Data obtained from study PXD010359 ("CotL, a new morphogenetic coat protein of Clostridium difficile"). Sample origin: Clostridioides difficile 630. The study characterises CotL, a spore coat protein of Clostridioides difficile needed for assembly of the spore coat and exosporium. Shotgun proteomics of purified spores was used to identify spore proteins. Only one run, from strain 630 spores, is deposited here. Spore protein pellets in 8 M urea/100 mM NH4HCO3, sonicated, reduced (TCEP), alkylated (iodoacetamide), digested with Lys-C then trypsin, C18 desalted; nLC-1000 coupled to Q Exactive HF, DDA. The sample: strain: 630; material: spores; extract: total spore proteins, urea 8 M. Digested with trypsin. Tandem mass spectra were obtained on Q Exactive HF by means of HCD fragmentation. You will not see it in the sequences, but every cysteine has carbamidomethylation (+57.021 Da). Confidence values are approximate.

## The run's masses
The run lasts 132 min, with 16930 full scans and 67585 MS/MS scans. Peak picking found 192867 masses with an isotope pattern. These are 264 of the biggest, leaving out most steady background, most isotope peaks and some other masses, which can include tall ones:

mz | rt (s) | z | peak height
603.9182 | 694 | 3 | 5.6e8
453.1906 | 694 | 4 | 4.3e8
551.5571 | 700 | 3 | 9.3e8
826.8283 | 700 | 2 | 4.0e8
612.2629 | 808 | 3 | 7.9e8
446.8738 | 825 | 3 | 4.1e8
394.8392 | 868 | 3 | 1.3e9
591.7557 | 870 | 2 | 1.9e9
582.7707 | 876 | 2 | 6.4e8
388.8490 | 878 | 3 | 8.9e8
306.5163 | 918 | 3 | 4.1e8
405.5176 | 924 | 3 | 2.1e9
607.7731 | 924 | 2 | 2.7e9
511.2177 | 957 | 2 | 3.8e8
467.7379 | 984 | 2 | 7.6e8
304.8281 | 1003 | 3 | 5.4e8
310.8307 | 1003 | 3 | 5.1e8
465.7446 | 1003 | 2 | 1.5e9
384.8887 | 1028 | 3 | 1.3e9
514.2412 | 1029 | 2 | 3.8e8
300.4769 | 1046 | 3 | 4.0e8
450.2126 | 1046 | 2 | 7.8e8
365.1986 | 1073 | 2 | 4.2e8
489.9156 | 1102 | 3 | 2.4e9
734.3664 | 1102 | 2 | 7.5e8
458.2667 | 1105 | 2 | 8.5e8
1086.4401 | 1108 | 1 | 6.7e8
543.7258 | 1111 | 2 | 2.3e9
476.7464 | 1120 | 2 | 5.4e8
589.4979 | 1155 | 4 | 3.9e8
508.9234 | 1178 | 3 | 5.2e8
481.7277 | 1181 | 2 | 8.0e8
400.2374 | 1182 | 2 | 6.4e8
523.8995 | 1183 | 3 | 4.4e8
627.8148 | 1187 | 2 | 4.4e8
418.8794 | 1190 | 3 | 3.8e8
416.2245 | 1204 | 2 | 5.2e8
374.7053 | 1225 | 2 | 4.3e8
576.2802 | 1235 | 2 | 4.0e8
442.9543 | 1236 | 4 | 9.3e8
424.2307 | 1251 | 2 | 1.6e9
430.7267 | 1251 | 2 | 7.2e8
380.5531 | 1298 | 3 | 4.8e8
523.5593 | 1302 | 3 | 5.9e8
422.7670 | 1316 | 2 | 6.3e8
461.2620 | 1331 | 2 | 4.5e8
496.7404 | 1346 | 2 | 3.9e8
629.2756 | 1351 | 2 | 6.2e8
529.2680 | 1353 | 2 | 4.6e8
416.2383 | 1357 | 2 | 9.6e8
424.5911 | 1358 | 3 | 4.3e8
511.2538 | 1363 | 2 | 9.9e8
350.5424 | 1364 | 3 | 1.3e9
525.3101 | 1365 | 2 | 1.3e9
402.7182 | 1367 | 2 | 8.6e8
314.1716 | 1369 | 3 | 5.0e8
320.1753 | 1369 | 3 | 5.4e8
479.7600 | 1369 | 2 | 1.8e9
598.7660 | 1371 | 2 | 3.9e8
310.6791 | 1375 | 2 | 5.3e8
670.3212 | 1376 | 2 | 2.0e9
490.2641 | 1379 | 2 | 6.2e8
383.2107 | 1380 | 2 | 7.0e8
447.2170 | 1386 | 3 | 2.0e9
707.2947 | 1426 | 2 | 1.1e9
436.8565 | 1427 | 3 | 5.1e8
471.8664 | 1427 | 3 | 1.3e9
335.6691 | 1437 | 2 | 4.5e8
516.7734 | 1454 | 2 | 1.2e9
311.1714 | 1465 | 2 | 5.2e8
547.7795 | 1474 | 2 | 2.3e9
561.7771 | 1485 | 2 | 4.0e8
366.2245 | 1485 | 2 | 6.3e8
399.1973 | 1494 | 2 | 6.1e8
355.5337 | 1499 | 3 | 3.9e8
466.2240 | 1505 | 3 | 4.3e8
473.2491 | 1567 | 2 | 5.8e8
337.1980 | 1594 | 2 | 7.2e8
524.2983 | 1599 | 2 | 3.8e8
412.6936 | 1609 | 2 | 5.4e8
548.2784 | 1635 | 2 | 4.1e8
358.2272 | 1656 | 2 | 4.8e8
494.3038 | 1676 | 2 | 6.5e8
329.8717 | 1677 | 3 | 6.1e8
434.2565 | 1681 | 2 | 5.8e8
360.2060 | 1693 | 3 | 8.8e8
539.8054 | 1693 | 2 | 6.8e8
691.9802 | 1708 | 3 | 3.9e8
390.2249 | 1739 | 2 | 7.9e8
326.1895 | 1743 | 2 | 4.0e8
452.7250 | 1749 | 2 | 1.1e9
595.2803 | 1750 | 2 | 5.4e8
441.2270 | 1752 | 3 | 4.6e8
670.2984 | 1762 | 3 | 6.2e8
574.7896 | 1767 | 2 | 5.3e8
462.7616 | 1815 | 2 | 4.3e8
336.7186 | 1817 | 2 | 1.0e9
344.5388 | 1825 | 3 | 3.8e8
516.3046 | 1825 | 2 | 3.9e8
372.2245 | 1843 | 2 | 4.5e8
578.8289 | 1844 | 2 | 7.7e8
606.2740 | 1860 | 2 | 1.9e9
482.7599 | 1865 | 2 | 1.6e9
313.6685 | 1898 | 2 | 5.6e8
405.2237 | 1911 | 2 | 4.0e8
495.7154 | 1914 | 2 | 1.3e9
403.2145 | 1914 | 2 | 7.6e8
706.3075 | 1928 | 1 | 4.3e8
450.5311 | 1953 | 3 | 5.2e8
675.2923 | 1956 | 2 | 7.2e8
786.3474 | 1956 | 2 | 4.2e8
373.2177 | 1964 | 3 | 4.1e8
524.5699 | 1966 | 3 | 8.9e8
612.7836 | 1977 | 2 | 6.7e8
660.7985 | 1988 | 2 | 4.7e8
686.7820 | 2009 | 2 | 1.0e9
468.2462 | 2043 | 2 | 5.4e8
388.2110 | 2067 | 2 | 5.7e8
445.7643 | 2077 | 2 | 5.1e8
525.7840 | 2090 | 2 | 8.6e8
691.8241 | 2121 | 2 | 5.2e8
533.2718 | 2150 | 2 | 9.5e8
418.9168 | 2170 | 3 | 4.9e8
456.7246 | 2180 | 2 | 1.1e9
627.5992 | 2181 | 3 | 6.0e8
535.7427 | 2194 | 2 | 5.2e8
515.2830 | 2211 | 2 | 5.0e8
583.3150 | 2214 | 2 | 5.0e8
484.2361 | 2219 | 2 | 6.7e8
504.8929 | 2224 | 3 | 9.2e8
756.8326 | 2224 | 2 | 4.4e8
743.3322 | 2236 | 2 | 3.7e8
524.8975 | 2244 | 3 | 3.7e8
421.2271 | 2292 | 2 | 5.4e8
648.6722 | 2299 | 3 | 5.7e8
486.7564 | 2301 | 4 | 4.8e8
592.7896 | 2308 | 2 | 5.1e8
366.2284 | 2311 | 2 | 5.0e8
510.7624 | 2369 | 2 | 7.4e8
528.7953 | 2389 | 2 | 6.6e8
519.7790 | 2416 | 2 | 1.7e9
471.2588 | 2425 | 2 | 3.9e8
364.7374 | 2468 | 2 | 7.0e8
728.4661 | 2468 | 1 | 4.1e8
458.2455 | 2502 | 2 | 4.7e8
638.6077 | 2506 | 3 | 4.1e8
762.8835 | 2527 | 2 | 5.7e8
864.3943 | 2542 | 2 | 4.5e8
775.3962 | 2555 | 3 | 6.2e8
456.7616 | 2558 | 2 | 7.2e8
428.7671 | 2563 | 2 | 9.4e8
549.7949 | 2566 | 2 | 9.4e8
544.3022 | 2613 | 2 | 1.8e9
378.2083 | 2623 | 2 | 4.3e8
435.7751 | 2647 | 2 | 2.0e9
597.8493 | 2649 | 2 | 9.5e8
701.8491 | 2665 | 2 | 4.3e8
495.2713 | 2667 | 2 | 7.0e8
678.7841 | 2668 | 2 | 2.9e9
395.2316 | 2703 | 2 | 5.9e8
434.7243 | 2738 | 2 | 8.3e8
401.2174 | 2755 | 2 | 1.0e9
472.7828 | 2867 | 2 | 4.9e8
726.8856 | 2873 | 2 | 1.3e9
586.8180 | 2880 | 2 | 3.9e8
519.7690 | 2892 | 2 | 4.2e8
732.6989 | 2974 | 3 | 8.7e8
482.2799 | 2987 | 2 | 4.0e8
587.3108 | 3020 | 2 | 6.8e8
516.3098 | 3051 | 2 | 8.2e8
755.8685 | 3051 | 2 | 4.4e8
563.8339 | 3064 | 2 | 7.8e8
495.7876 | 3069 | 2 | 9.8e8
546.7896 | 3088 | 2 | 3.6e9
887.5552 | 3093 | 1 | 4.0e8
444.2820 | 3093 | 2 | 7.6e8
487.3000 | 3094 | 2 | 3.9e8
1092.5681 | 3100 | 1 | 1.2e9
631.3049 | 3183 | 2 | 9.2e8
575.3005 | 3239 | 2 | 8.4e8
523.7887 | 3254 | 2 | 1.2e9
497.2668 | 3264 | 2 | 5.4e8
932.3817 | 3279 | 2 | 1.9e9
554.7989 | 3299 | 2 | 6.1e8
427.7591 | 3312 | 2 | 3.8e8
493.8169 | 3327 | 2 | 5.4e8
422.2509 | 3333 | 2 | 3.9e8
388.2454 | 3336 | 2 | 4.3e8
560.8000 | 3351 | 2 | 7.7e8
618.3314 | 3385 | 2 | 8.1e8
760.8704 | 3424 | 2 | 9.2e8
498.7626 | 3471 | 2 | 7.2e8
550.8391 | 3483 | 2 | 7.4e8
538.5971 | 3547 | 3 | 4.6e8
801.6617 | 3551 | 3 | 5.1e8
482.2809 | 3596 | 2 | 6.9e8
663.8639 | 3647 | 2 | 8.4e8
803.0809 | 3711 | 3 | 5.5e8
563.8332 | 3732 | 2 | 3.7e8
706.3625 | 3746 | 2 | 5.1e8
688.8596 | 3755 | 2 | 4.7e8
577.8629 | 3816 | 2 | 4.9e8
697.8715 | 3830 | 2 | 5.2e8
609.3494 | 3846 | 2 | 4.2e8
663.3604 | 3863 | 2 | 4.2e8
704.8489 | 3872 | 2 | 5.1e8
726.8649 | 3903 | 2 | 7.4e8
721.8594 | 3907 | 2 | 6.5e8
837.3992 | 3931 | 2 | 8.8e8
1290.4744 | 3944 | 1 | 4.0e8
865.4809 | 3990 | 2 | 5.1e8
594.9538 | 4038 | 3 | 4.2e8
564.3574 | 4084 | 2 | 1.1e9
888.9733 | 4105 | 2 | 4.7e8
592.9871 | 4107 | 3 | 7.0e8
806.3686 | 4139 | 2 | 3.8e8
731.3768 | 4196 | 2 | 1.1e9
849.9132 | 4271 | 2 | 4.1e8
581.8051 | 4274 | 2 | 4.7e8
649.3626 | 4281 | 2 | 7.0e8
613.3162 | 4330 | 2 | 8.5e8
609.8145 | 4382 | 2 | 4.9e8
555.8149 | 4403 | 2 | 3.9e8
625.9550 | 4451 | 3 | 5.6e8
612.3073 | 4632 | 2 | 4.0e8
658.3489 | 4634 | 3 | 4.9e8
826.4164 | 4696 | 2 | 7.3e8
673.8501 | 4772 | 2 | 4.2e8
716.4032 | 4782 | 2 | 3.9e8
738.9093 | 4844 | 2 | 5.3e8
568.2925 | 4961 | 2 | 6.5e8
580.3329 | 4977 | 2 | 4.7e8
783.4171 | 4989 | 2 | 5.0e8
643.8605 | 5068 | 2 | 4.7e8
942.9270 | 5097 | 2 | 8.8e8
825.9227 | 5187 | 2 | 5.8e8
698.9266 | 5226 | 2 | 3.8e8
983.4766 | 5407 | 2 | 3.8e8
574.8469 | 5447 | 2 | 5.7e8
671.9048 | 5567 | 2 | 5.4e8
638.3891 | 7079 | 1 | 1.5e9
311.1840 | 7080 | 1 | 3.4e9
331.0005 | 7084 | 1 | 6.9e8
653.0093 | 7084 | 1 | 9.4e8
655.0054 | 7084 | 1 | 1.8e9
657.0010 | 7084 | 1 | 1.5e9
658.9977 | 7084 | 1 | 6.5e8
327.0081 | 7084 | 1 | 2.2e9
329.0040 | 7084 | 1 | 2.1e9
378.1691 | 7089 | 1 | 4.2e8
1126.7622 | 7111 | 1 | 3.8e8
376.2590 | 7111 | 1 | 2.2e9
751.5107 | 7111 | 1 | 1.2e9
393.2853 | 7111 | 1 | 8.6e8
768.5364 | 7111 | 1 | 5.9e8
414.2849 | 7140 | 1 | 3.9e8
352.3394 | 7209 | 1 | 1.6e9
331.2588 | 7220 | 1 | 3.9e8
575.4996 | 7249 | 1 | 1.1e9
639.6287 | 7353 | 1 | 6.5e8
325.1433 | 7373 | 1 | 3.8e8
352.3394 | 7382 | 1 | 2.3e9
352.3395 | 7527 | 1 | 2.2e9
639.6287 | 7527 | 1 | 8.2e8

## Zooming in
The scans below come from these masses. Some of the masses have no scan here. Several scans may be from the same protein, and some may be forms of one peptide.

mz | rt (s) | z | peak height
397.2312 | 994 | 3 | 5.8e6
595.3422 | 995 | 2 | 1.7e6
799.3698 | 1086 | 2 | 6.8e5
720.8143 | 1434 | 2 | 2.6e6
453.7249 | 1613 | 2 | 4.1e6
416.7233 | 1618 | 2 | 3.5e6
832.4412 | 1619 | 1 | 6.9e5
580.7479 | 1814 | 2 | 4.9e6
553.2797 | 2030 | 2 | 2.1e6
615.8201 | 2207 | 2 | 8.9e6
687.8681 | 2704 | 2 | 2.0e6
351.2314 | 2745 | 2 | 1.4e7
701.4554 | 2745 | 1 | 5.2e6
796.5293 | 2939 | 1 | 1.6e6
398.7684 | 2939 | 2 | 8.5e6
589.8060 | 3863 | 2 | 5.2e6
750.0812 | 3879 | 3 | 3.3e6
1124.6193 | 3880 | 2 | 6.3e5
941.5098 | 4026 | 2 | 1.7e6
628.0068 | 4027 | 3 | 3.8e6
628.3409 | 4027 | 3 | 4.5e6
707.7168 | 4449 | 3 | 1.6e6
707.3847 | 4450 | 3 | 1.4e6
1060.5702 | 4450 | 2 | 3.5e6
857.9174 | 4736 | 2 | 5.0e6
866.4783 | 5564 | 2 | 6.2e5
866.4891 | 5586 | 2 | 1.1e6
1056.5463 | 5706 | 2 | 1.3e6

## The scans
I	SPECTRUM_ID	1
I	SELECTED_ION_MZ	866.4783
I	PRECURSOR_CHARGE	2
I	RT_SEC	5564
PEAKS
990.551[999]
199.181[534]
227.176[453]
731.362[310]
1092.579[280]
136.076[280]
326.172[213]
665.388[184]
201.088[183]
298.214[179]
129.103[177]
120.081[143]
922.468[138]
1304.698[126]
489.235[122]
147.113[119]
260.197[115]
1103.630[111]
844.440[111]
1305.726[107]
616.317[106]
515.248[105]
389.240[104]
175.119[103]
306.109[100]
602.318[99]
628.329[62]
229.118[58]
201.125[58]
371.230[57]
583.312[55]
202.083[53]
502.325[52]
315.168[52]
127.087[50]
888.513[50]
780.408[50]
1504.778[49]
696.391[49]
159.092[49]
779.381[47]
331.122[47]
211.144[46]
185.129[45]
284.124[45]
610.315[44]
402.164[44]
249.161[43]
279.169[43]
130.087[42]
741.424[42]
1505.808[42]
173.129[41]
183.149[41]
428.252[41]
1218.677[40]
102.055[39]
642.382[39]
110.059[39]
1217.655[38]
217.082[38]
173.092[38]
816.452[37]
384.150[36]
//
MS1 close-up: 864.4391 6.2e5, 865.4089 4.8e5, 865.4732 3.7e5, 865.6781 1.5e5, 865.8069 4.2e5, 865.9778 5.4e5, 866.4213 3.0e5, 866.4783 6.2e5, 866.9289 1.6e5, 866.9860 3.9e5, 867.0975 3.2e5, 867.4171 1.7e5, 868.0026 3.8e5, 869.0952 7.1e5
Proposed peptide: LLAESNIPLDYLEIK picked at isotope +1 [90%]
From: Helicase loader ATPase, dnaI (dnaI, Q181Q5)
Matched peaks:
- 147.113: y1
- 260.197: y2
- 389.240: y3
- 502.325: y4
- 665.388: y5
- 780.408: y6
- 990.551: y8
- 1103.630: y9
- 1304.698: y11
- 1504.778: y13
- 227.176: b2
- 298.214: b3
- 628.329: b6
- 741.424: b7
- 129.103: y1-H2O
- 130.087: y1-NH3
- 371.230: y3-H2O
- 610.315: b6-H2O
- 199.181: a2
- 173.092: internal AE-CO
- 183.149: internal IP-CO
- 185.129: internal LA
- 201.088: internal AE
- 201.125: internal LD-CO
- 202.083: internal SN
- 211.144: internal IP
- 217.082: internal ES
- 229.118: internal LD
- 315.168: internal SNI
- 326.172: internal PLD
- 331.122: internal ESN
- 402.164: internal AESN
- 489.235: internal PLDY
- 602.318: internal PLDYL
- 731.362: internal PLDYLE
- 102.055: immonium E
- 136.076: immonium Y

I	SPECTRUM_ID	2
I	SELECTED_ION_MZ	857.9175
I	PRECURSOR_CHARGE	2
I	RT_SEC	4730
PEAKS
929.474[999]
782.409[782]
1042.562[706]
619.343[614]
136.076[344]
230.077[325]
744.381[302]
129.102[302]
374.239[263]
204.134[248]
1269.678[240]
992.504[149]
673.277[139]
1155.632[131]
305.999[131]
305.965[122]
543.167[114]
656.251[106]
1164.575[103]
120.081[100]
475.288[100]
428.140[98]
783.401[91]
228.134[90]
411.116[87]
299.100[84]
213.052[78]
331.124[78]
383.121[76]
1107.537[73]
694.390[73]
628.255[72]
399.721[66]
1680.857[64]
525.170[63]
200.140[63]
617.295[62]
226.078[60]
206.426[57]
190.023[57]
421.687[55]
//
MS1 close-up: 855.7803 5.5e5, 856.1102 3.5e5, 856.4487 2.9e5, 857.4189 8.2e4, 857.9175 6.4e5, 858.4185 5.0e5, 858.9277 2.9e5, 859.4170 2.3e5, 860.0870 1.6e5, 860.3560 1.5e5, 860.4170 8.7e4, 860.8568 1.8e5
Proposed peptide: DNSENLLFYGSTGLGK [99%]
From: Helicase loader ATPase, dnaI (dnaI, Q181Q5)
Matched peaks:
- 204.134: y2
- 374.239: y4
- 475.288: y5
- 619.343: y7
- 782.409: y8
- 929.474: y9
- 1042.562: y10
- 1155.632: y11
- 1269.678: y12
- 230.077: b2
- 673.277: b6
- 129.102: y1-H2O
- 213.052: b2-NH3
- 299.100: b3-H2O
- 428.140: b4-H2O
- 543.167: b5-NH3
- 656.251: b6-NH3
- 200.140: internal NL-CO
- 228.134: internal NL
- 331.124: internal NSE
- 120.081: immonium F
- 136.076: immonium Y

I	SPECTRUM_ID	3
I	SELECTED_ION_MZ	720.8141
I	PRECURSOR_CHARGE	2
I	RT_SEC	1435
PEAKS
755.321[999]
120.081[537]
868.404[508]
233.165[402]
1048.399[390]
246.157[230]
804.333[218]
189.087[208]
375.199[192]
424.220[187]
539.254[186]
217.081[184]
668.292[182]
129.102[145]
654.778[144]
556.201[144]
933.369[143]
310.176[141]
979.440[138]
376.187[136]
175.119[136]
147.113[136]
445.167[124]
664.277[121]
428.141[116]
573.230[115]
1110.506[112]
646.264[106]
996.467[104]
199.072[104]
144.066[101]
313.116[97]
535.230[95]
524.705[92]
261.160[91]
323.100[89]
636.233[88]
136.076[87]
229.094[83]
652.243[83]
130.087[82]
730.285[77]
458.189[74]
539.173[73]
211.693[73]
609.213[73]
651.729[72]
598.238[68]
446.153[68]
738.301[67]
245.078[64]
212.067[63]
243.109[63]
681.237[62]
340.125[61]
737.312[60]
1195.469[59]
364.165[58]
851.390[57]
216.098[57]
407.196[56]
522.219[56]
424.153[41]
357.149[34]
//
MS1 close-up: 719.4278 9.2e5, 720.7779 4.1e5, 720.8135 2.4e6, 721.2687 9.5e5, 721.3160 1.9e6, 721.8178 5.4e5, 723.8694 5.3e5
Proposed peptide: DTNNQISEDNYK [99%]
From: Helicase loader ATPase, dnaI (dnaI, Q181Q5)
Matched peaks:
- 147.113: y1
- 310.176: y2
- 424.220: y3
- 539.254: y4
- 668.292: y5
- 755.321: y6
- 868.404: y7
- 996.467: y8
- 1110.506: y9
- 217.081: b2
- 445.167: b4
- 573.230: b5
- 129.102: y1-H2O
- 130.087: y1-NH3
- 407.196: y3-NH3
- 522.219: y4-NH3
- 737.312: y6-H2O
- 738.301: y6-NH3
- 851.390: y7-NH3
- 979.440: y8-NH3
- 654.778: y11-NH3(2+)
- 199.072: b2-H2O
- 313.116: b3-H2O
- 428.141: b4-NH3
- 556.201: b5-NH3
- 189.087: a2
- 216.098: internal TN
- 229.094: internal NN
- 243.109: internal NQ
- 245.078: internal ED
- 357.149: internal NNQ
- 446.153: internal SEDN
- 136.076: immonium Y

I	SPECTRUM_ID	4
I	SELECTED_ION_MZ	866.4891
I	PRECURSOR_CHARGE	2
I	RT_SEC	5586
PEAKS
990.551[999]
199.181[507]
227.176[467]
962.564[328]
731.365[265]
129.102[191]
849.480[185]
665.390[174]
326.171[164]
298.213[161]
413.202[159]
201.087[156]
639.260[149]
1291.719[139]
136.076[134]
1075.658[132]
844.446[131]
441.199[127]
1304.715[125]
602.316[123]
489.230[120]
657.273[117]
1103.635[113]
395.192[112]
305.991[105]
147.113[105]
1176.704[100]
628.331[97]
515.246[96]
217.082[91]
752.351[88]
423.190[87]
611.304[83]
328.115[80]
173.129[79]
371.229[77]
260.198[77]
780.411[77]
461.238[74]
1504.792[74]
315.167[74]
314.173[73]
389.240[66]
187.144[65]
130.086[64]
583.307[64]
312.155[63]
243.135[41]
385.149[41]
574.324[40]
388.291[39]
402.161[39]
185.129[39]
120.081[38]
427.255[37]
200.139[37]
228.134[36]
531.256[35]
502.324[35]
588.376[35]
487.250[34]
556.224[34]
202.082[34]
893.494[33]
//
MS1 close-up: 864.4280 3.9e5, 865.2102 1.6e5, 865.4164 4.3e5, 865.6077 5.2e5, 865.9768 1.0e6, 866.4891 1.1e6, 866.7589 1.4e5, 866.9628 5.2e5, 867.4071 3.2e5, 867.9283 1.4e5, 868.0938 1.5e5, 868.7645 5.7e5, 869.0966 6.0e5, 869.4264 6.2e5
Proposed peptide: LLAESNIPLDYLEIK picked at isotope +1 [90%]
From: Helicase loader ATPase, dnaI (dnaI, Q181Q5)
Matched peaks:
- 147.113: y1
- 260.198: y2
- 389.240: y3
- 502.324: y4
- 665.390: y5
- 780.411: y6
- 893.494: y7
- 990.551: y8
- 1103.635: y9
- 1304.715: y11
- 1504.792: y13
- 227.176: b2
- 298.213: b3
- 427.255: b4
- 628.331: b6
- 129.102: y1-H2O
- 130.086: y1-NH3
- 371.229: y3-H2O
- 611.304: b6-NH3
- 199.181: a2
- 185.129: internal LA
- 200.139: internal NI-CO
- 201.087: internal AE
- 202.082: internal SN
- 217.082: internal ES
- 228.134: internal NI
- 243.135: internal LE
- 314.173: internal LAE
- 315.167: internal SNI
- 326.171: internal PLD
- 402.161: internal AESN
- 602.316: internal PLDYL
- 731.365: internal PLDYLE
- 136.076: immonium Y

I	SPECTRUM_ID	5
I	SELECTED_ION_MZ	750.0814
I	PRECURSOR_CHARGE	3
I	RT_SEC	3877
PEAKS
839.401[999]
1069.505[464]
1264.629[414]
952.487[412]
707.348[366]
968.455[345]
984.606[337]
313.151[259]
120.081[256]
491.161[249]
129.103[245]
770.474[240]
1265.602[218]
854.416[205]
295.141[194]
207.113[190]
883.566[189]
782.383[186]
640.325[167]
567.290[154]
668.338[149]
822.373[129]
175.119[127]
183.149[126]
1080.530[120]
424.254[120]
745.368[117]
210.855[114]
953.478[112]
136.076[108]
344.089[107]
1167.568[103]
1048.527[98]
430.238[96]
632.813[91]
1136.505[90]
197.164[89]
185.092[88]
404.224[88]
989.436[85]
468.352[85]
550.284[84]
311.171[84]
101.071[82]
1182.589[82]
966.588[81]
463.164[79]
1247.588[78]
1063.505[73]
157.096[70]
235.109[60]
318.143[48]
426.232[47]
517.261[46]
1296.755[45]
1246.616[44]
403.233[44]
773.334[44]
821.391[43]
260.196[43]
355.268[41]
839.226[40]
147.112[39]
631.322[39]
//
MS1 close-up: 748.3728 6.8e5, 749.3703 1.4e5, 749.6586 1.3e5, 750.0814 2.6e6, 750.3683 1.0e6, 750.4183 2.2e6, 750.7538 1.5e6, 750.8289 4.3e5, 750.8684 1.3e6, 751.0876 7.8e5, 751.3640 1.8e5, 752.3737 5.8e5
Proposed peptide: KIIISTNLTPSQIGNTYTQR [99%]
From: Helicase loader ATPase, dnaI (dnaI, Q181Q5)
Matched peaks:
- 175.119: y1
- 404.224: y3
- 567.290: y4
- 668.338: y5
- 782.383: y6
- 839.401: y7
- 952.487: y8
- 1080.530: y9
- 1167.568: y10
- 1264.629: y11
- 632.813: y11(2+)
- 355.268: b3
- 468.352: b4
- 770.474: b7
- 883.566: b8
- 984.606: b9
- 1296.755: b12
- 821.391: y7-H2O
- 822.373: y7-NH3
- 1063.505: y9-NH3
- 1246.616: y11-H2O
- 1247.588: y11-NH3
- 966.588: b9-H2O
- 157.096: internal PS-CO
- 185.092: internal PS
- 295.141: internal PSQ-H2O
- 313.151: internal PSQ
- 426.232: internal NLTP
- 101.071: immonium Q
- 136.076: immonium Y

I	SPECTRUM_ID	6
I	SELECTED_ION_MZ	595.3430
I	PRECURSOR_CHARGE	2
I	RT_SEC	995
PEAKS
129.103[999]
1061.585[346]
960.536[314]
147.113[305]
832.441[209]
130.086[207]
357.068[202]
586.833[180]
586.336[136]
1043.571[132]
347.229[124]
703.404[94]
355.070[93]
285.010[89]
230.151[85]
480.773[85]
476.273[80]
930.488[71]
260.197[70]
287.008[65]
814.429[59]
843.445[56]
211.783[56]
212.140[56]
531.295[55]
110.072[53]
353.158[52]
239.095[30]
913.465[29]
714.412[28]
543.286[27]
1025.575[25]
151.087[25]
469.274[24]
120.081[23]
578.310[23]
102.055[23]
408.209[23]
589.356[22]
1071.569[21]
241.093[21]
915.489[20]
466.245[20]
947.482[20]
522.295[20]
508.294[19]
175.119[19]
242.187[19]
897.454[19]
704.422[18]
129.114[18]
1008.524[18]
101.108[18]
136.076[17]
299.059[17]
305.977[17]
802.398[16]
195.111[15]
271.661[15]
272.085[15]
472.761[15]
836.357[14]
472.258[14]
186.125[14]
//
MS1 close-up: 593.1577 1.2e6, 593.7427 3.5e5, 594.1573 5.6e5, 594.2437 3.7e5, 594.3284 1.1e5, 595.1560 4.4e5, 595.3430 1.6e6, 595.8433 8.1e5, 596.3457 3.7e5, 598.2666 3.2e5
Proposed peptide: KTKENIESLK [99%]
From: Helicase loader ATPase, dnaI (dnaI, Q181Q5)
Matched peaks:
- 147.113: y1
- 260.197: y2
- 347.229: y3
- 476.273: y4
- 589.356: y5
- 703.404: y6
- 832.441: y7
- 960.536: y8
- 480.773: y8(2+)
- 1061.585: y9
- 531.295: y9(2+)
- 230.151: b2
- 714.412: b6
- 930.488: b8
- 1043.571: b9
- 522.295: b9(2+)
- 129.103: y1-H2O
- 130.086: y1-NH3
- 242.187: y2-H2O
- 814.429: y7-H2O
- 408.209: y7-NH3(2+)
- 472.258: y8-NH3(2+)
- 212.140: b2-H2O
- 469.274: b4-H2O
- 913.465: b8-NH3
- 101.108: a1
- 586.336: precursor-H2O(2+)
- 586.833: precursor-NH3(2+)
- 102.055: immonium E
- 472.761: y8-NH3(2+) 13C

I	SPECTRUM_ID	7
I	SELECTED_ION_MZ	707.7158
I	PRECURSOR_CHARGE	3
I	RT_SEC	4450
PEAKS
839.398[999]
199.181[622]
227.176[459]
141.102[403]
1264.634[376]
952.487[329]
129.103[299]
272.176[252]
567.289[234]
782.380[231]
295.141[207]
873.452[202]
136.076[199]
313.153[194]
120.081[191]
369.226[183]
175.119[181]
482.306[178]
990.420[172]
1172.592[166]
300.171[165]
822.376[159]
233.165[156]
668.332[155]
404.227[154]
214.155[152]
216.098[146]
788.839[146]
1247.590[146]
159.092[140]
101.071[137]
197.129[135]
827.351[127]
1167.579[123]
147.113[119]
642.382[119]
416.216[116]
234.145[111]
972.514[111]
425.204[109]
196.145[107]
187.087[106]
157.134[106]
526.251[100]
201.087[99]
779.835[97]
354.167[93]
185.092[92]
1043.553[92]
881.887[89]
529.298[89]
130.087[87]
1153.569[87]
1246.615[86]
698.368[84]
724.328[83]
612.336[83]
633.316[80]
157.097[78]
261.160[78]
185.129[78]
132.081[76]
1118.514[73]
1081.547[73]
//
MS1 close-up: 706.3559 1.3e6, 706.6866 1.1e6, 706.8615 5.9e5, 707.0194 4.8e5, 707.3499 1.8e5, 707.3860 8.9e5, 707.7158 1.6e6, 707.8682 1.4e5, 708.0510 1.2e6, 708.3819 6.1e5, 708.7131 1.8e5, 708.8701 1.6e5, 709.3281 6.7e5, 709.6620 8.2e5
Proposed peptide: IIISTNLTPSQIGNTYTQR picked at isotope +1 [99%]
From: Helicase loader ATPase, dnaI (dnaI, Q181Q5)
Matched peaks:
- 175.119: y1
- 404.227: y3
- 567.289: y4
- 668.332: y5
- 782.380: y6
- 839.398: y7
- 952.487: y8
- 1167.579: y10
- 1264.634: y11
- 227.176: b2
- 642.382: b6
- 822.376: y7-NH3
- 1246.615: y11-H2O
- 199.181: a2
- 157.097: internal PS-CO
- 185.092: internal PS
- 216.098: internal TN
- 295.141: internal PSQ-H2O
- 313.153: internal PSQ
- 416.216: internal ISTN
- 101.071: immonium Q
- 136.076: immonium Y

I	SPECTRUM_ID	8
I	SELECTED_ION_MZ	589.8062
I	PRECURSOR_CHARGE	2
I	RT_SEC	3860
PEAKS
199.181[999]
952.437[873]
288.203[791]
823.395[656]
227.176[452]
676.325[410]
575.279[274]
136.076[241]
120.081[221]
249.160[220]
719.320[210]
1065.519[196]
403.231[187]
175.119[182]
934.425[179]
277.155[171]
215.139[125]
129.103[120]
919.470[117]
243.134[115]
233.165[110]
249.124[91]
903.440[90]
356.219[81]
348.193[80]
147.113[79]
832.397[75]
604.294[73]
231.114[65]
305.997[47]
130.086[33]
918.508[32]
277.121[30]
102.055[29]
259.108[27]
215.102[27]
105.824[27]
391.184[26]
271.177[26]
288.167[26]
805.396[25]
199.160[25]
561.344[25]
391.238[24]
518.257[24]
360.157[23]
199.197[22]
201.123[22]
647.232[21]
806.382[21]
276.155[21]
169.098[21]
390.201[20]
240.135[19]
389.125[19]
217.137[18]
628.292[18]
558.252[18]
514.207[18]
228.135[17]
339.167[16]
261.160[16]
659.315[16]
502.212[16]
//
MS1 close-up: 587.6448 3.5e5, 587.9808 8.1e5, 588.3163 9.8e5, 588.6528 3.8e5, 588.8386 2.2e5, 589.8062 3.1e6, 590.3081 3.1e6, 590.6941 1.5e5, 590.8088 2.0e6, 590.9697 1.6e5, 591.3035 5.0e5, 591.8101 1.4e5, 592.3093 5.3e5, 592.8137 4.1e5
Proposed peptide: ILEFTGDDLR [99%]
From: Helicase loader ATPase, dnaI (dnaI, Q181Q5)
Matched peaks:
- 175.119: y1
- 288.203: y2
- 403.231: y3
- 518.257: y4
- 575.279: y5
- 676.325: y6
- 823.395: y7
- 952.437: y8
- 1065.519: y9
- 227.176: b2
- 356.219: b3
- 271.177: y2-NH3
- 558.252: y5-NH3
- 934.425: y8-H2O
- 199.181: a2
- 215.139: internal LE-CO
- 231.114: internal FT-H2O
- 243.134: internal LE
- 249.124: internal FT
- 390.201: internal LEF
- 102.055: immonium E
- 120.081: immonium F

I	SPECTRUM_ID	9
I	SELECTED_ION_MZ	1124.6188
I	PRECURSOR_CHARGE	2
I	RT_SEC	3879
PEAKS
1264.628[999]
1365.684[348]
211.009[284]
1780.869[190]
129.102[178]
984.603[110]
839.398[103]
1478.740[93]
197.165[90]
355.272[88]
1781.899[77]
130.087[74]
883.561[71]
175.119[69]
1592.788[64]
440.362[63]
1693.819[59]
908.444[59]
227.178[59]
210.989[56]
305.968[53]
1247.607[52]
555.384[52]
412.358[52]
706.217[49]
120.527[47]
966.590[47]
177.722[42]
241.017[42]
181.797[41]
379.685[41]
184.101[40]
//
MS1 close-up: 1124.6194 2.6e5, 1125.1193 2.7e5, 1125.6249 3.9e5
The same neutral mass as scan 5, in a different charge state and at about the same time. The peaks in common include that scan's b3, b8, b9, y1, y7 and y11.
Proposed peptide: KIIISTNLTPSQIGNTYTQR [90%]
From: Helicase loader ATPase, dnaI (dnaI, Q181Q5)
Matched peaks:
- 175.119: y1
- 839.398: y7
- 1264.628: y11
- 1365.684: y12
- 1478.740: y13
- 1592.788: y14
- 1693.819: y15
- 1780.869: y16
- 355.272: b3
- 555.384: b5
- 883.561: b8
- 984.603: b9
- 1247.607: y11-NH3
- 966.590: b9-H2O

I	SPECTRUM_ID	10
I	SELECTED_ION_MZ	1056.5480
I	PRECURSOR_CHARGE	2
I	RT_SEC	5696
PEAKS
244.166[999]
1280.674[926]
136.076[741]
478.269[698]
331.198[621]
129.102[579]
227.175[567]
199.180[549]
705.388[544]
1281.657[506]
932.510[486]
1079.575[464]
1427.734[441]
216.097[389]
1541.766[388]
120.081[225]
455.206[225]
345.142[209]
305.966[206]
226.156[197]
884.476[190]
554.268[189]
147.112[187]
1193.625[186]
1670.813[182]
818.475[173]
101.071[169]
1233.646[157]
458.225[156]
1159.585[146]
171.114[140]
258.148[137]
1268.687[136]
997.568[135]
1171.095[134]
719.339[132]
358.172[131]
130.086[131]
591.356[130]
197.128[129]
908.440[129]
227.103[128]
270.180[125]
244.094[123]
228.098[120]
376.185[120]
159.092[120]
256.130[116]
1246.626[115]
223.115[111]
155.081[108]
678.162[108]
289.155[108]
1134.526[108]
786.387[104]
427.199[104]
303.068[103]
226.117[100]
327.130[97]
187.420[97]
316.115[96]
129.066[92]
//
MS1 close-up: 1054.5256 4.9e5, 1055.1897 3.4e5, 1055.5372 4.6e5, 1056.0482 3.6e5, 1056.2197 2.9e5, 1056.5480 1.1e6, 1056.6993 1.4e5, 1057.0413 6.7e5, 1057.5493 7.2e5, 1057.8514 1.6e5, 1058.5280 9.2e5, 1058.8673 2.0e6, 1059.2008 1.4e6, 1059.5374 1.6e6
Proposed peptide: ILSQENFSNFNLNIFSPK [90%]
From: Helicase loader ATPase, dnaI (dnaI, Q181Q5)
Matched peaks:
- 147.112: y1
- 244.166: y2
- 331.198: y3
- 478.269: y4
- 591.356: y5
- 705.388: y6
- 818.475: y7
- 932.510: y8
- 1079.575: y9
- 1193.625: y10
- 1280.674: y11
- 1427.734: y12
- 1541.766: y13
- 1670.813: y14
- 227.175: b2
- 129.102: y1-H2O
- 130.086: y1-NH3
- 226.156: y2-H2O
- 199.180: a2
- 216.097: internal SQ
- 244.094: internal EN
- 327.130: internal SQE-H2O
- 345.142: internal SQE
- 458.225: internal LSQE
- 101.071: immonium Q
- 120.081: immonium F

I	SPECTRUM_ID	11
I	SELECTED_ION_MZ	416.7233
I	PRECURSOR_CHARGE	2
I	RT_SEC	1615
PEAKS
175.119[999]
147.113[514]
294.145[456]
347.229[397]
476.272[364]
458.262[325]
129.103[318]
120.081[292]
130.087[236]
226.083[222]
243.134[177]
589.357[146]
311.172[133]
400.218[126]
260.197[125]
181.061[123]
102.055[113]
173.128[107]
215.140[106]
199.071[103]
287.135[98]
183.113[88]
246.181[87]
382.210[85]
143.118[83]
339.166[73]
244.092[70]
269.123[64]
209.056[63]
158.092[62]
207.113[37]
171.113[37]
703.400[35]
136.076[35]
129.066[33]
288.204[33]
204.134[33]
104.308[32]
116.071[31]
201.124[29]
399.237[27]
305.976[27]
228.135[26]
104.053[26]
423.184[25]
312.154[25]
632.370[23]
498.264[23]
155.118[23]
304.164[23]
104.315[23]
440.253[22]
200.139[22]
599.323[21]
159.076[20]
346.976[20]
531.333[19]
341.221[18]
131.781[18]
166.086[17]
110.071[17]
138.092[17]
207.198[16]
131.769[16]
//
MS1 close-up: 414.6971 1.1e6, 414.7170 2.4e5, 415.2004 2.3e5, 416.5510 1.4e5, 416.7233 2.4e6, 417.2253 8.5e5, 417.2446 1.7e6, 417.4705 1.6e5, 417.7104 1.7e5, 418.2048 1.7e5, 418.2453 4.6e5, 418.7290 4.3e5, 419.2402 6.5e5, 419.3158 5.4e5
Relative to scan 6, this peptide measures about 357.24 Da lighter. The peaks in common include scan 6's y1, y2, y3, y4, y5 and y6.
Proposed peptide: ENIESLK [98%]
From: Helicase loader ATPase, dnaI (dnaI, Q181Q5)
Matched peaks:
- 147.113: y1
- 260.197: y2
- 347.229: y3
- 476.272: y4
- 589.357: y5
- 703.400: y6
- 244.092: b2
- 129.103: y1-H2O
- 130.087: y1-NH3
- 458.262: y4-H2O
- 226.083: b2-H2O
- 339.166: b3-H2O
- 102.055: a1

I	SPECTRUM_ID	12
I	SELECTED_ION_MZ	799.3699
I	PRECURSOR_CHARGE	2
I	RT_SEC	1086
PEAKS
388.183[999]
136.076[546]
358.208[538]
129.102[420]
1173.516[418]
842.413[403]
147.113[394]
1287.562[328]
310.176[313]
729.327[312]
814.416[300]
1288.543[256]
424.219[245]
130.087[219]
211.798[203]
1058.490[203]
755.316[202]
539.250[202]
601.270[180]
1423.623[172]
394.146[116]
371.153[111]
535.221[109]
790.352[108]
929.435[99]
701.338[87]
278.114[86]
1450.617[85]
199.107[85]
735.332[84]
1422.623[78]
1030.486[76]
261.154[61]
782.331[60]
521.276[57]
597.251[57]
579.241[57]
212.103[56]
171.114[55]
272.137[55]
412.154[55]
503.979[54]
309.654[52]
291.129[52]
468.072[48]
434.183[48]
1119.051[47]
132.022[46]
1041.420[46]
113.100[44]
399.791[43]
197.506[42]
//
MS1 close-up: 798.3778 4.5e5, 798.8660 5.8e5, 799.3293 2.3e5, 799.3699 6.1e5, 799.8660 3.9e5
Proposed peptide: RDTNNQISEDNYK picked at isotope +1 [99%]
From: Helicase loader ATPase, dnaI (dnaI, Q181Q5)
Matched peaks:
- 147.113: y1
- 310.176: y2
- 424.219: y3
- 539.250: y4
- 755.316: y6
- 272.137: b2
- 601.270: b5
- 729.327: b6
- 842.413: b7
- 929.435: b8
- 1058.490: b9
- 1173.516: b10
- 1287.562: b11
- 1450.617: b12
- 129.102: y1-H2O
- 130.087: y1-NH3
- 1422.623: y12-H2O
- 1423.623: y12-NH3
- 701.338: a6
- 814.416: a7
- 790.352: precursor-NH3(2+)
- 278.114: internal NY
- 136.076: immonium Y

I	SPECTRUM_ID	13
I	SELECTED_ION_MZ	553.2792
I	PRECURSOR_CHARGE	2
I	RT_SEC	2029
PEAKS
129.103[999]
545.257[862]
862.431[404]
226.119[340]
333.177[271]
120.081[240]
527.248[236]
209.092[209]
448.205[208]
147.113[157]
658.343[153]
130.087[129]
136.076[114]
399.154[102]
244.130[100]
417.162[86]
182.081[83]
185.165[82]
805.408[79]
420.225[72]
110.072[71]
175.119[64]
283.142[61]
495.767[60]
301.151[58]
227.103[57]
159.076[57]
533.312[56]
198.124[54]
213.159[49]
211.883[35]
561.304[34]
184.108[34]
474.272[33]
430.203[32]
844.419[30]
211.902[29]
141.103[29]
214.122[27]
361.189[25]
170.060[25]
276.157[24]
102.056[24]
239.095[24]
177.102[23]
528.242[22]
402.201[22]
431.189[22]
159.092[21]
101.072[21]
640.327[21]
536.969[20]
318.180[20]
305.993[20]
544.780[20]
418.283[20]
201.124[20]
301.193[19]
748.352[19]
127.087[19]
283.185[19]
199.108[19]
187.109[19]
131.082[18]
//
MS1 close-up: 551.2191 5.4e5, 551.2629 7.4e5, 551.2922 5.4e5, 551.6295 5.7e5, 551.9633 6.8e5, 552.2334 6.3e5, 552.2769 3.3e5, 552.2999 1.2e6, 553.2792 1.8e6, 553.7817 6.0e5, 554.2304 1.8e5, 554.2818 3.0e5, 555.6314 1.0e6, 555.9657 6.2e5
Proposed peptide: DKGFLPN[Deamidated]GEK [99%]
From: Helicase loader ATPase, dnaI (dnaI, Q181Q5)
Matched peaks:
- 147.113: y1
- 276.157: y2
- 333.177: y3
- 448.205: y4
- 545.257: y5
- 805.408: y7
- 862.431: y8
- 495.767: y9(2+)
- 244.130: b2
- 301.151: b3
- 561.304: b5
- 129.103: y1-H2O
- 130.087: y1-NH3
- 527.248: y5-H2O
- 640.327: y6-H2O
- 844.419: y8-H2O
- 226.119: b2-H2O
- 227.103: b2-NH3
- 283.142: b3-H2O
- 431.189: b4-NH3
- 533.312: a5
- 318.180: internal GFL
- 399.154: internal PN[Deamidated]GE
- 102.056: immonium E
- 120.081: immonium F

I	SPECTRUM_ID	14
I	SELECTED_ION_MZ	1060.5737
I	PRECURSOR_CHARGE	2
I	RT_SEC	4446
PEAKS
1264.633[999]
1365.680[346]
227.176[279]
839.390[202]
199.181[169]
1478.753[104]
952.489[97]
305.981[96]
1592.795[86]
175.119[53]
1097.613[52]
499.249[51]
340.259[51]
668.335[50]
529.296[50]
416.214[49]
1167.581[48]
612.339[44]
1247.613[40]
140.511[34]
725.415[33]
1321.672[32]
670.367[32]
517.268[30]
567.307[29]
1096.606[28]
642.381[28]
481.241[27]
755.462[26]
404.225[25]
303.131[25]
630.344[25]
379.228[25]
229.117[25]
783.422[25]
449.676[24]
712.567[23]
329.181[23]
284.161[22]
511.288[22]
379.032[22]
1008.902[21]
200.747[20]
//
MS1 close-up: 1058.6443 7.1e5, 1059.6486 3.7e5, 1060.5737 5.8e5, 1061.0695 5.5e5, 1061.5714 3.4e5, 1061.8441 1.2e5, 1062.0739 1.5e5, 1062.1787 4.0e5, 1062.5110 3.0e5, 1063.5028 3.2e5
Against scan 5, the neutral mass is about 128.09 Da lighter. Recurring here: that scan's y1, y3, y5, y7, y8, y10 and y11. Moved by the same mass: scan 5's b3 to 227.176 (b2 here), b4 to 340.259 (b3 here), b7 to 642.381 (b6 here), b8 to 755.462 (b7 here).
Proposed peptide: IIISTNLTPSQIGNTYTQR [99%]
From: Helicase loader ATPase, dnaI (dnaI, Q181Q5)
Matched peaks:
- 175.119: y1
- 404.225: y3
- 668.335: y5
- 839.390: y7
- 952.489: y8
- 1167.581: y10
- 1264.633: y11
- 1365.680: y12
- 1478.753: y13
- 1592.795: y14
- 227.176: b2
- 340.259: b3
- 642.381: b6
- 755.462: b7
- 1247.613: y11-NH3
- 199.181: a2
- 303.131: internal STN
- 329.181: internal TNL
- 416.214: internal ISTN

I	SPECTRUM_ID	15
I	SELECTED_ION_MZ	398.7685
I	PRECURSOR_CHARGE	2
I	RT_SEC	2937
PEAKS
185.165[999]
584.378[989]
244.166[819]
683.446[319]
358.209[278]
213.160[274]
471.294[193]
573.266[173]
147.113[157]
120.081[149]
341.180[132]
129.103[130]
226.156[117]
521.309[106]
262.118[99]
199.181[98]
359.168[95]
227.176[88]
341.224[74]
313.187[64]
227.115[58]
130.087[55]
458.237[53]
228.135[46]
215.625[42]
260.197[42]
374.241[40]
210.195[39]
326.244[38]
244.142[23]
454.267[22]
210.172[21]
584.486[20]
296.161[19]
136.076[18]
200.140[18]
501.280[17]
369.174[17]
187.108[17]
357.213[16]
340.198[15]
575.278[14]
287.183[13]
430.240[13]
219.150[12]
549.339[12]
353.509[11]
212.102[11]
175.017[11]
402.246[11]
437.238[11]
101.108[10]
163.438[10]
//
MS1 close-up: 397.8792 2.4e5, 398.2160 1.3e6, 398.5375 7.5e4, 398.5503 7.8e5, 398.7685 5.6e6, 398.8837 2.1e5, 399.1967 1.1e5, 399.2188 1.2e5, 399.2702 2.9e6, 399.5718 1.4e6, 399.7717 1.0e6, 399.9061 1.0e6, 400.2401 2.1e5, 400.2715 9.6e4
Proposed peptide: IVLLNPK [98%]
From: Helicase loader ATPase, dnaI (dnaI, Q181Q5)
Matched peaks:
- 147.113: y1
- 244.166: y2
- 358.209: y3
- 471.294: y4
- 584.378: y5
- 683.446: y6
- 213.160: b2
- 326.244: b3
- 129.103: y1-H2O
- 130.087: y1-NH3
- 226.156: y2-H2O
- 340.198: y3-H2O
- 341.180: y3-NH3
- 454.267: y4-NH3
- 185.165: a2
- 199.181: internal LL-CO
- 200.140: internal LN-CO
- 212.102: internal NP
- 227.176: internal LL
- 228.135: internal LN
- 101.108: immonium K
Looks chimeric with: SRDVDVFNLK (3+, m/z 398.22): b2 244.142, y2 260.197, b3 359.168, y3 374.241, b4 458.237, y4 521.309, b5 573.266

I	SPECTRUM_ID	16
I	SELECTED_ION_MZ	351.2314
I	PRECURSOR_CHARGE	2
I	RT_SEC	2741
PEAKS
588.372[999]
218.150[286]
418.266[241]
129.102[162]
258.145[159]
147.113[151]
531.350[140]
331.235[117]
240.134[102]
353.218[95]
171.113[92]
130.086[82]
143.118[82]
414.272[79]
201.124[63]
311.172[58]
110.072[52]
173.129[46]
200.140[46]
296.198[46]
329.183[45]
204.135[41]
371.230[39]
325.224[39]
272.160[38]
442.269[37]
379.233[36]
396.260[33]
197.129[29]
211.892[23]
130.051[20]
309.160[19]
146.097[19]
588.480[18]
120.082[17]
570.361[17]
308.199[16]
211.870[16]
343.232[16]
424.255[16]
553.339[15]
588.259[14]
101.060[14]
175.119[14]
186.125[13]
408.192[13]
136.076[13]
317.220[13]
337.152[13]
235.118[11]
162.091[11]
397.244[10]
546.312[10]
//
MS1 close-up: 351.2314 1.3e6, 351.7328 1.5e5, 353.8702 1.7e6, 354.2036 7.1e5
Proposed peptide: IGLSLAK [98%]
From: Helicase loader ATPase, dnaI (dnaI, Q181Q5)
Matched peaks:
- 147.113: y1
- 218.150: y2
- 331.235: y3
- 418.266: y4
- 531.350: y5
- 588.372: y6
- 171.113: b2
- 371.230: b4
- 129.102: y1-H2O
- 130.086: y1-NH3
- 200.140: y2-H2O
- 201.124: y2-NH3
- 570.361: y6-H2O
- 353.218: b4-H2O
- 143.118: a2
- 343.232: a4
- 240.134: internal GLS-H2O
- 258.145: internal GLS
- 272.160: internal SLA

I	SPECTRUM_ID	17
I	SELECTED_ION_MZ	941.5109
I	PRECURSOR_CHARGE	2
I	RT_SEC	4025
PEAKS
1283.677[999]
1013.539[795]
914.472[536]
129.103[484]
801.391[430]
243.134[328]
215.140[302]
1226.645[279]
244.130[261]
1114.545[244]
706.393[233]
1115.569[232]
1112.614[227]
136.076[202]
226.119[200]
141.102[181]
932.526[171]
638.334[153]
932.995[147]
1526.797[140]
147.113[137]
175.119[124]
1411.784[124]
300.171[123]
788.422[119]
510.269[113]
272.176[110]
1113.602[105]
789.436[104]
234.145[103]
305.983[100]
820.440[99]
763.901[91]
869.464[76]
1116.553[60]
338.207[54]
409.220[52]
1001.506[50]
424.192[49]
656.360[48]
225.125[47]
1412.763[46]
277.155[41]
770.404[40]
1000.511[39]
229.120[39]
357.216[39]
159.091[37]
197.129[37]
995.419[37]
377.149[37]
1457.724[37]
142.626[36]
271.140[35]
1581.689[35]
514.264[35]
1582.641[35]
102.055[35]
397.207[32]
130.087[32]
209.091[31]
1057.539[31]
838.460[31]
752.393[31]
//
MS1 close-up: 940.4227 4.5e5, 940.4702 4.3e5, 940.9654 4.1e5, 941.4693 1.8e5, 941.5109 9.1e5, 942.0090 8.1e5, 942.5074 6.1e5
Proposed peptide: ELLDKGNVVIYQTSFR [99%]
From: Helicase loader ATPase, dnaI (dnaI, Q181Q5)
Matched peaks:
- 175.119: y1
- 409.220: y3
- 510.269: y4
- 638.334: y5
- 801.391: y6
- 914.472: y7
- 1013.539: y8
- 1112.614: y9
- 1226.645: y10
- 1283.677: y11
- 1411.784: y12
- 706.393: y12(2+)
- 1526.797: y13
- 763.901: y13(2+)
- 820.440: y14(2+)
- 243.134: b2
- 656.360: b6
- 770.404: b7
- 869.464: b8
- 225.125: b2-H2O
- 338.207: b3-H2O
- 752.393: b7-H2O
- 102.055: a1
- 215.140: a2
- 932.995: precursor-NH3(2+)
- 229.120: internal LD
- 244.130: internal DK
- 271.140: internal GNV
- 277.155: internal IY
- 357.216: internal LDK
- 136.076: immonium Y

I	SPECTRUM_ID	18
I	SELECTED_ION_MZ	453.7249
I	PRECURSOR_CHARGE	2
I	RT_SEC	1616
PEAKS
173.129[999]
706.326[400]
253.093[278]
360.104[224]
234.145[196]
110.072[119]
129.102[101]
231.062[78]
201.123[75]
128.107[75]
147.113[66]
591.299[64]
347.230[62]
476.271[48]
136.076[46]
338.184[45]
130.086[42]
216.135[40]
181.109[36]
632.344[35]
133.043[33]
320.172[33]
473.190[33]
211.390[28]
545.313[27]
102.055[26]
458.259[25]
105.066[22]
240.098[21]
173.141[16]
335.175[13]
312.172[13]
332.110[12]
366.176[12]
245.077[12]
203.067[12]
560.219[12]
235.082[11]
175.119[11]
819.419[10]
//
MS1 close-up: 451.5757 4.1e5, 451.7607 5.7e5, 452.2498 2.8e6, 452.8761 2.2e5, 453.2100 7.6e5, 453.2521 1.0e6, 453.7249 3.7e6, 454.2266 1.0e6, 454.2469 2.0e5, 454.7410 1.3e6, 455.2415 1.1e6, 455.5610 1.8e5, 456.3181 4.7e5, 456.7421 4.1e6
Proposed peptide: SIDDEISK [50%]; or SLDDEISK [50%]
The I/L forms fit the peaks equally well.
From: Helicase loader ATPase, dnaI (dnaI, Q181Q5)
Matched peaks (best match):
- 147.113: y1
- 234.145: y2
- 347.230: y3
- 476.271: y4
- 591.299: y5
- 706.326: y6
- 201.123: b2
- 560.219: b5
- 129.102: y1-H2O
- 130.086: y1-NH3
- 216.135: y2-H2O
- 458.259: y4-H2O
- 173.129: a2
- 203.067: internal DD-CO
- 231.062: internal DD
- 245.077: internal DE
- 360.104: internal DDE
- 473.190: internal IDDE
- 102.055: immonium E

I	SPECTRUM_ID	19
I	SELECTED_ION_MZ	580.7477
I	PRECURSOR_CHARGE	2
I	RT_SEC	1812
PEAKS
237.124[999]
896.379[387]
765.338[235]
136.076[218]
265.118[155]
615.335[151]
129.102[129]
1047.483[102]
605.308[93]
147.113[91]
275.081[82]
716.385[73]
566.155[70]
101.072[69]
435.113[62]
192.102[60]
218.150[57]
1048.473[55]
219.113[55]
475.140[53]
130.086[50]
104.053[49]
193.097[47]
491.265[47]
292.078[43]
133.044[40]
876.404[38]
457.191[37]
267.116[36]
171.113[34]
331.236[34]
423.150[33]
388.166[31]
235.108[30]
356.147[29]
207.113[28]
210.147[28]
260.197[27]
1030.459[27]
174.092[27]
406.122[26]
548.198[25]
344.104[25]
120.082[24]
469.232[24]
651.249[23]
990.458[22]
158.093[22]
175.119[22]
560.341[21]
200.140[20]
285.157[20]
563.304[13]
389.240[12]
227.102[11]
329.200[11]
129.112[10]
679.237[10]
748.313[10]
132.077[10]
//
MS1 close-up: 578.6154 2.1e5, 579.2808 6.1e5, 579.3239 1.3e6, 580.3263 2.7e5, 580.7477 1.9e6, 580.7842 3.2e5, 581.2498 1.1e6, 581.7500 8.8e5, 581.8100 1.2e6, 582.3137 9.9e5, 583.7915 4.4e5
Proposed peptide: TYMCNCIAK [99%]
From: Helicase loader ATPase, dnaI (dnaI, Q181Q5)
Matched peaks:
- 147.113: y1
- 218.150: y2
- 331.236: y3
- 491.265: y4
- 605.308: y5
- 765.338: y6
- 896.379: y7
- 265.118: b2
- 129.102: y1-H2O
- 130.086: y1-NH3
- 200.140: y2-H2O
- 748.313: y6-NH3
- 237.124: a2
- 275.081: internal CN
- 292.078: internal MC
- 388.166: internal NCI
- 406.122: internal MCN
- 435.113: internal CNC
- 548.198: internal CNCI
- 566.155: internal MCNC
- 104.053: immonium M
- 133.044: immonium C(cam)
- 136.076: immonium Y

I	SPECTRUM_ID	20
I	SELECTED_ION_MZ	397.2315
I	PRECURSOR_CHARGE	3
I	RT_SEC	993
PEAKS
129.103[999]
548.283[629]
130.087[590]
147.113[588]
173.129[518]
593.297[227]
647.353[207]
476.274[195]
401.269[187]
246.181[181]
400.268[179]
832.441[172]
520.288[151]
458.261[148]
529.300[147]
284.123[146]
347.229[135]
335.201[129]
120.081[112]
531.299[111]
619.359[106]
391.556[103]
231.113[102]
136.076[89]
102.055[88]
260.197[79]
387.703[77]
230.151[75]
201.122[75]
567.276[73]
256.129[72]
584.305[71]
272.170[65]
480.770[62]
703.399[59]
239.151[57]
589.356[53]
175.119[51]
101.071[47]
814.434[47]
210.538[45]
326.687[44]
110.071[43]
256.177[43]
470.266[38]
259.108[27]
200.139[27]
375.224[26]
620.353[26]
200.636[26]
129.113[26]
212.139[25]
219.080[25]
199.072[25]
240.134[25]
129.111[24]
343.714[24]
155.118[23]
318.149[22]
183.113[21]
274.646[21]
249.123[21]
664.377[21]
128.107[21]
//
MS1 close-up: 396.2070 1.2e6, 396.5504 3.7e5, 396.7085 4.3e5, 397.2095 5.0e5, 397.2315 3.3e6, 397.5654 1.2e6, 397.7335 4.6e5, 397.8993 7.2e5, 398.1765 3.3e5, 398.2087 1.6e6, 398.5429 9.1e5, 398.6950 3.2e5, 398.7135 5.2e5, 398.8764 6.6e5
Same neutral mass as scan 6, in a different charge state and at about the same time. Recurring here: that scan's y2, y3, y4, y5, y6, y7, y8(2+) and y9(2+).
Proposed peptide: KTKENIESLK [99%]
From: Helicase loader ATPase, dnaI (dnaI, Q181Q5)
Matched peaks:
- 147.113: y1
- 260.197: y2
- 347.229: y3
- 476.274: y4
- 589.356: y5
- 703.399: y6
- 832.441: y7
- 480.770: y8(2+)
- 531.299: y9(2+)
- 230.151: b2
- 129.103: y1-H2O
- 130.087: y1-NH3
- 458.261: y4-H2O
- 814.434: y7-H2O
- 212.139: b2-H2O
- 470.266: b4-NH3
- 584.305: b5-NH3
- 391.556: precursor-NH3(3+)
- 102.055: immonium E

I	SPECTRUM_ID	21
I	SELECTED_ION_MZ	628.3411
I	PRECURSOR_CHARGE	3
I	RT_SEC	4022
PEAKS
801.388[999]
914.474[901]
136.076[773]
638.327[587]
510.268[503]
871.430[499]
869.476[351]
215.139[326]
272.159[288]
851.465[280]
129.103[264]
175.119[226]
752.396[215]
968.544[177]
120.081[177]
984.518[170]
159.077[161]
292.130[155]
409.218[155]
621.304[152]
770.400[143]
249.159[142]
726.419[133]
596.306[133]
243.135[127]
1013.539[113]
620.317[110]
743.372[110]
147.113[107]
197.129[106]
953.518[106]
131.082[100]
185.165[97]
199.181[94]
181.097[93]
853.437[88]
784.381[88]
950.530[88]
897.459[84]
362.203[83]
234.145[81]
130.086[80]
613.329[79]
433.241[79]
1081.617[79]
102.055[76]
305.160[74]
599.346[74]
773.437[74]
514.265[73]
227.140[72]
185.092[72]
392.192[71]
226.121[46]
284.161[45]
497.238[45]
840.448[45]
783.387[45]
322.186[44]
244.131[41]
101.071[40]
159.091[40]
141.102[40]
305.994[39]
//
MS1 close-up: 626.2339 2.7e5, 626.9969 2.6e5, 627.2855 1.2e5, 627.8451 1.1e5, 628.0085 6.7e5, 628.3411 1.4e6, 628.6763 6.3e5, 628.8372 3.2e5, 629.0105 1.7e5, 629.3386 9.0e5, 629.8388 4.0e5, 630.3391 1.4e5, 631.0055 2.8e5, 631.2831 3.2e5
Proposed peptide: ELLDKGNVVIYQTSFR picked at isotope +1 [99%]
From: Helicase loader ATPase, dnaI (dnaI, Q181Q5)
Matched peaks:
- 175.119: y1
- 322.186: y2
- 409.218: y3
- 510.268: y4
- 638.327: y5
- 801.388: y6
- 914.474: y7
- 1013.539: y8
- 243.135: b2
- 599.346: b5
- 770.400: b7
- 869.476: b8
- 968.544: b9
- 1081.617: b10
- 305.160: y2-NH3
- 392.192: y3-NH3
- 620.317: y5-H2O
- 621.304: y5-NH3
- 783.387: y6-H2O
- 897.459: y7-NH3
- 752.396: b7-H2O
- 851.465: b8-H2O
- 950.530: b9-H2O
- 102.055: a1
- 215.139: a2
- 244.131: internal DK
- 292.130: internal YQ
- 101.071: immonium Q
- 120.081: immonium F
- 136.076: immonium Y

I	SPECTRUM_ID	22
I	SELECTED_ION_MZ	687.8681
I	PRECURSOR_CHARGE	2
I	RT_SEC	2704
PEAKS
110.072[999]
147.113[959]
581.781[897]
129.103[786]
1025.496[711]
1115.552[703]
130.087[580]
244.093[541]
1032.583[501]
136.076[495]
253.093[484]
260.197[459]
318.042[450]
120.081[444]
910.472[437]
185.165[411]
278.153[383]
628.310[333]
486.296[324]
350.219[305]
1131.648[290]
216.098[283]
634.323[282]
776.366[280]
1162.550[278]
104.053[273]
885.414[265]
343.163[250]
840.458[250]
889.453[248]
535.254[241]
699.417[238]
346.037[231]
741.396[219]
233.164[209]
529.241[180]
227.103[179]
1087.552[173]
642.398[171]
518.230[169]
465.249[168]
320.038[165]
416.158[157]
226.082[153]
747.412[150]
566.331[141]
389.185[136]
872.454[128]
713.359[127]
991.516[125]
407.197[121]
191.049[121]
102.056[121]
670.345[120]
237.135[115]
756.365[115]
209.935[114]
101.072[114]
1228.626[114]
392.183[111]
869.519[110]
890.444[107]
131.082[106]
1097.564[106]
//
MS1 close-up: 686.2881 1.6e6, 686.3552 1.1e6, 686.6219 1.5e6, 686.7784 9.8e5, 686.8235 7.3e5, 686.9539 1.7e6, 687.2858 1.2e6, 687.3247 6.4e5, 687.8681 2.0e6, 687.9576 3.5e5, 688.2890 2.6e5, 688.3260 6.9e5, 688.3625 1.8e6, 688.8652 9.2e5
Proposed peptide: NEVYNRIPEIK [90%]
From: Helicase loader ATPase, dnaI (dnaI, Q181Q5)
Matched peaks:
- 147.113: y1
- 260.197: y2
- 486.296: y4
- 869.519: y7
- 1032.583: y8
- 1131.648: y9
- 566.331: y9(2+)
- 244.093: b2
- 343.163: b3
- 776.366: b6
- 889.453: b7
- 1115.552: b9
- 1228.626: b10
- 129.103: y1-H2O
- 130.087: y1-NH3
- 226.082: b2-H2O
- 216.098: a2
- 1087.552: a9
- 392.183: internal EVY
- 102.056: immonium E
- 136.076: immonium Y
Looks chimeric with: IVHDYLVQEMK (2+, m/z 687.86): y2 278.153, b3 350.219, y3 407.197, b4 465.249, y4 535.254, b5 628.310, y5 634.323, b6 741.396, y6 747.412, b7 840.458, y7 910.472, y8 1025.496, b9 1097.564, y9 1162.550

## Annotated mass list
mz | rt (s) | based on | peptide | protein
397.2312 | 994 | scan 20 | KTKENIESLK | dnaI
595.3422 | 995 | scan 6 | KTKENIESLK | dnaI
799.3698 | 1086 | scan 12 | RDTNNQISEDNYK picked at isotope +1 | dnaI
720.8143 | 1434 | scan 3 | DTNNQISEDNYK | dnaI
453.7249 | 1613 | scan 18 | SIDDEISK (I or L uncertain) | dnaI
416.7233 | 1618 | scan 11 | ENIESLK | dnaI
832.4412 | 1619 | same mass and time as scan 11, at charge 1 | ENIESLK | dnaI
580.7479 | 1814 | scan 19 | TYMCNCIAK | dnaI
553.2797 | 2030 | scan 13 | DKGFLPN[Deamidated]GEK | dnaI
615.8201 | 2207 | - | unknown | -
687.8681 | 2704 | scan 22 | NEVYNRIPEIK | dnaI
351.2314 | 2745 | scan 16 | IGLSLAK | dnaI
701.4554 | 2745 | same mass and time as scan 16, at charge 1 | IGLSLAK | dnaI
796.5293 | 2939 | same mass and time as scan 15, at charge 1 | IVLLNPK | dnaI
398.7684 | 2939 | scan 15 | IVLLNPK | dnaI
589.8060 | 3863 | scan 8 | ILEFTGDDLR | dnaI
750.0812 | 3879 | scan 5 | KIIISTNLTPSQIGNTYTQR | dnaI
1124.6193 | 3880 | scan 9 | KIIISTNLTPSQIGNTYTQR | dnaI
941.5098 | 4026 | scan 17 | ELLDKGNVVIYQTSFR | dnaI
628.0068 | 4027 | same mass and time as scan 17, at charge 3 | ELLDKGNVVIYQTSFR | dnaI
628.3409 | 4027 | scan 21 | ELLDKGNVVIYQTSFR picked at isotope +1 | dnaI
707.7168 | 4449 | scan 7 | IIISTNLTPSQIGNTYTQR picked at isotope +1 | dnaI
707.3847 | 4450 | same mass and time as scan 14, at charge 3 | IIISTNLTPSQIGNTYTQR | dnaI
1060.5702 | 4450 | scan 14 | IIISTNLTPSQIGNTYTQR | dnaI
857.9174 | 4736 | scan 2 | DNSENLLFYGSTGLGK | dnaI
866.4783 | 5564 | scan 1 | LLAESNIPLDYLEIK picked at isotope +1 | dnaI
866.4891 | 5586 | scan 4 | LLAESNIPLDYLEIK picked at isotope +1 | dnaI
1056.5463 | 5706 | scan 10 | ILSQENFSNFNLNIFSPK | dnaI

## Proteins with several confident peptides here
- Scans 1, 2, 3, 4, 5, 6, 7, 8, 9, 10, 11, 12, 13, 14, 15, 16, 17, 18, 19, 20, 21 and 22: 17 peptides of Helicase loader ATPase, dnaI (dnaI, Q181Q5). These scans cover residues 29-61, 69-78, 84-98, 106-115, 136-153, 183-223, 235-247, 286-305 and 316-325 of its 330 residues.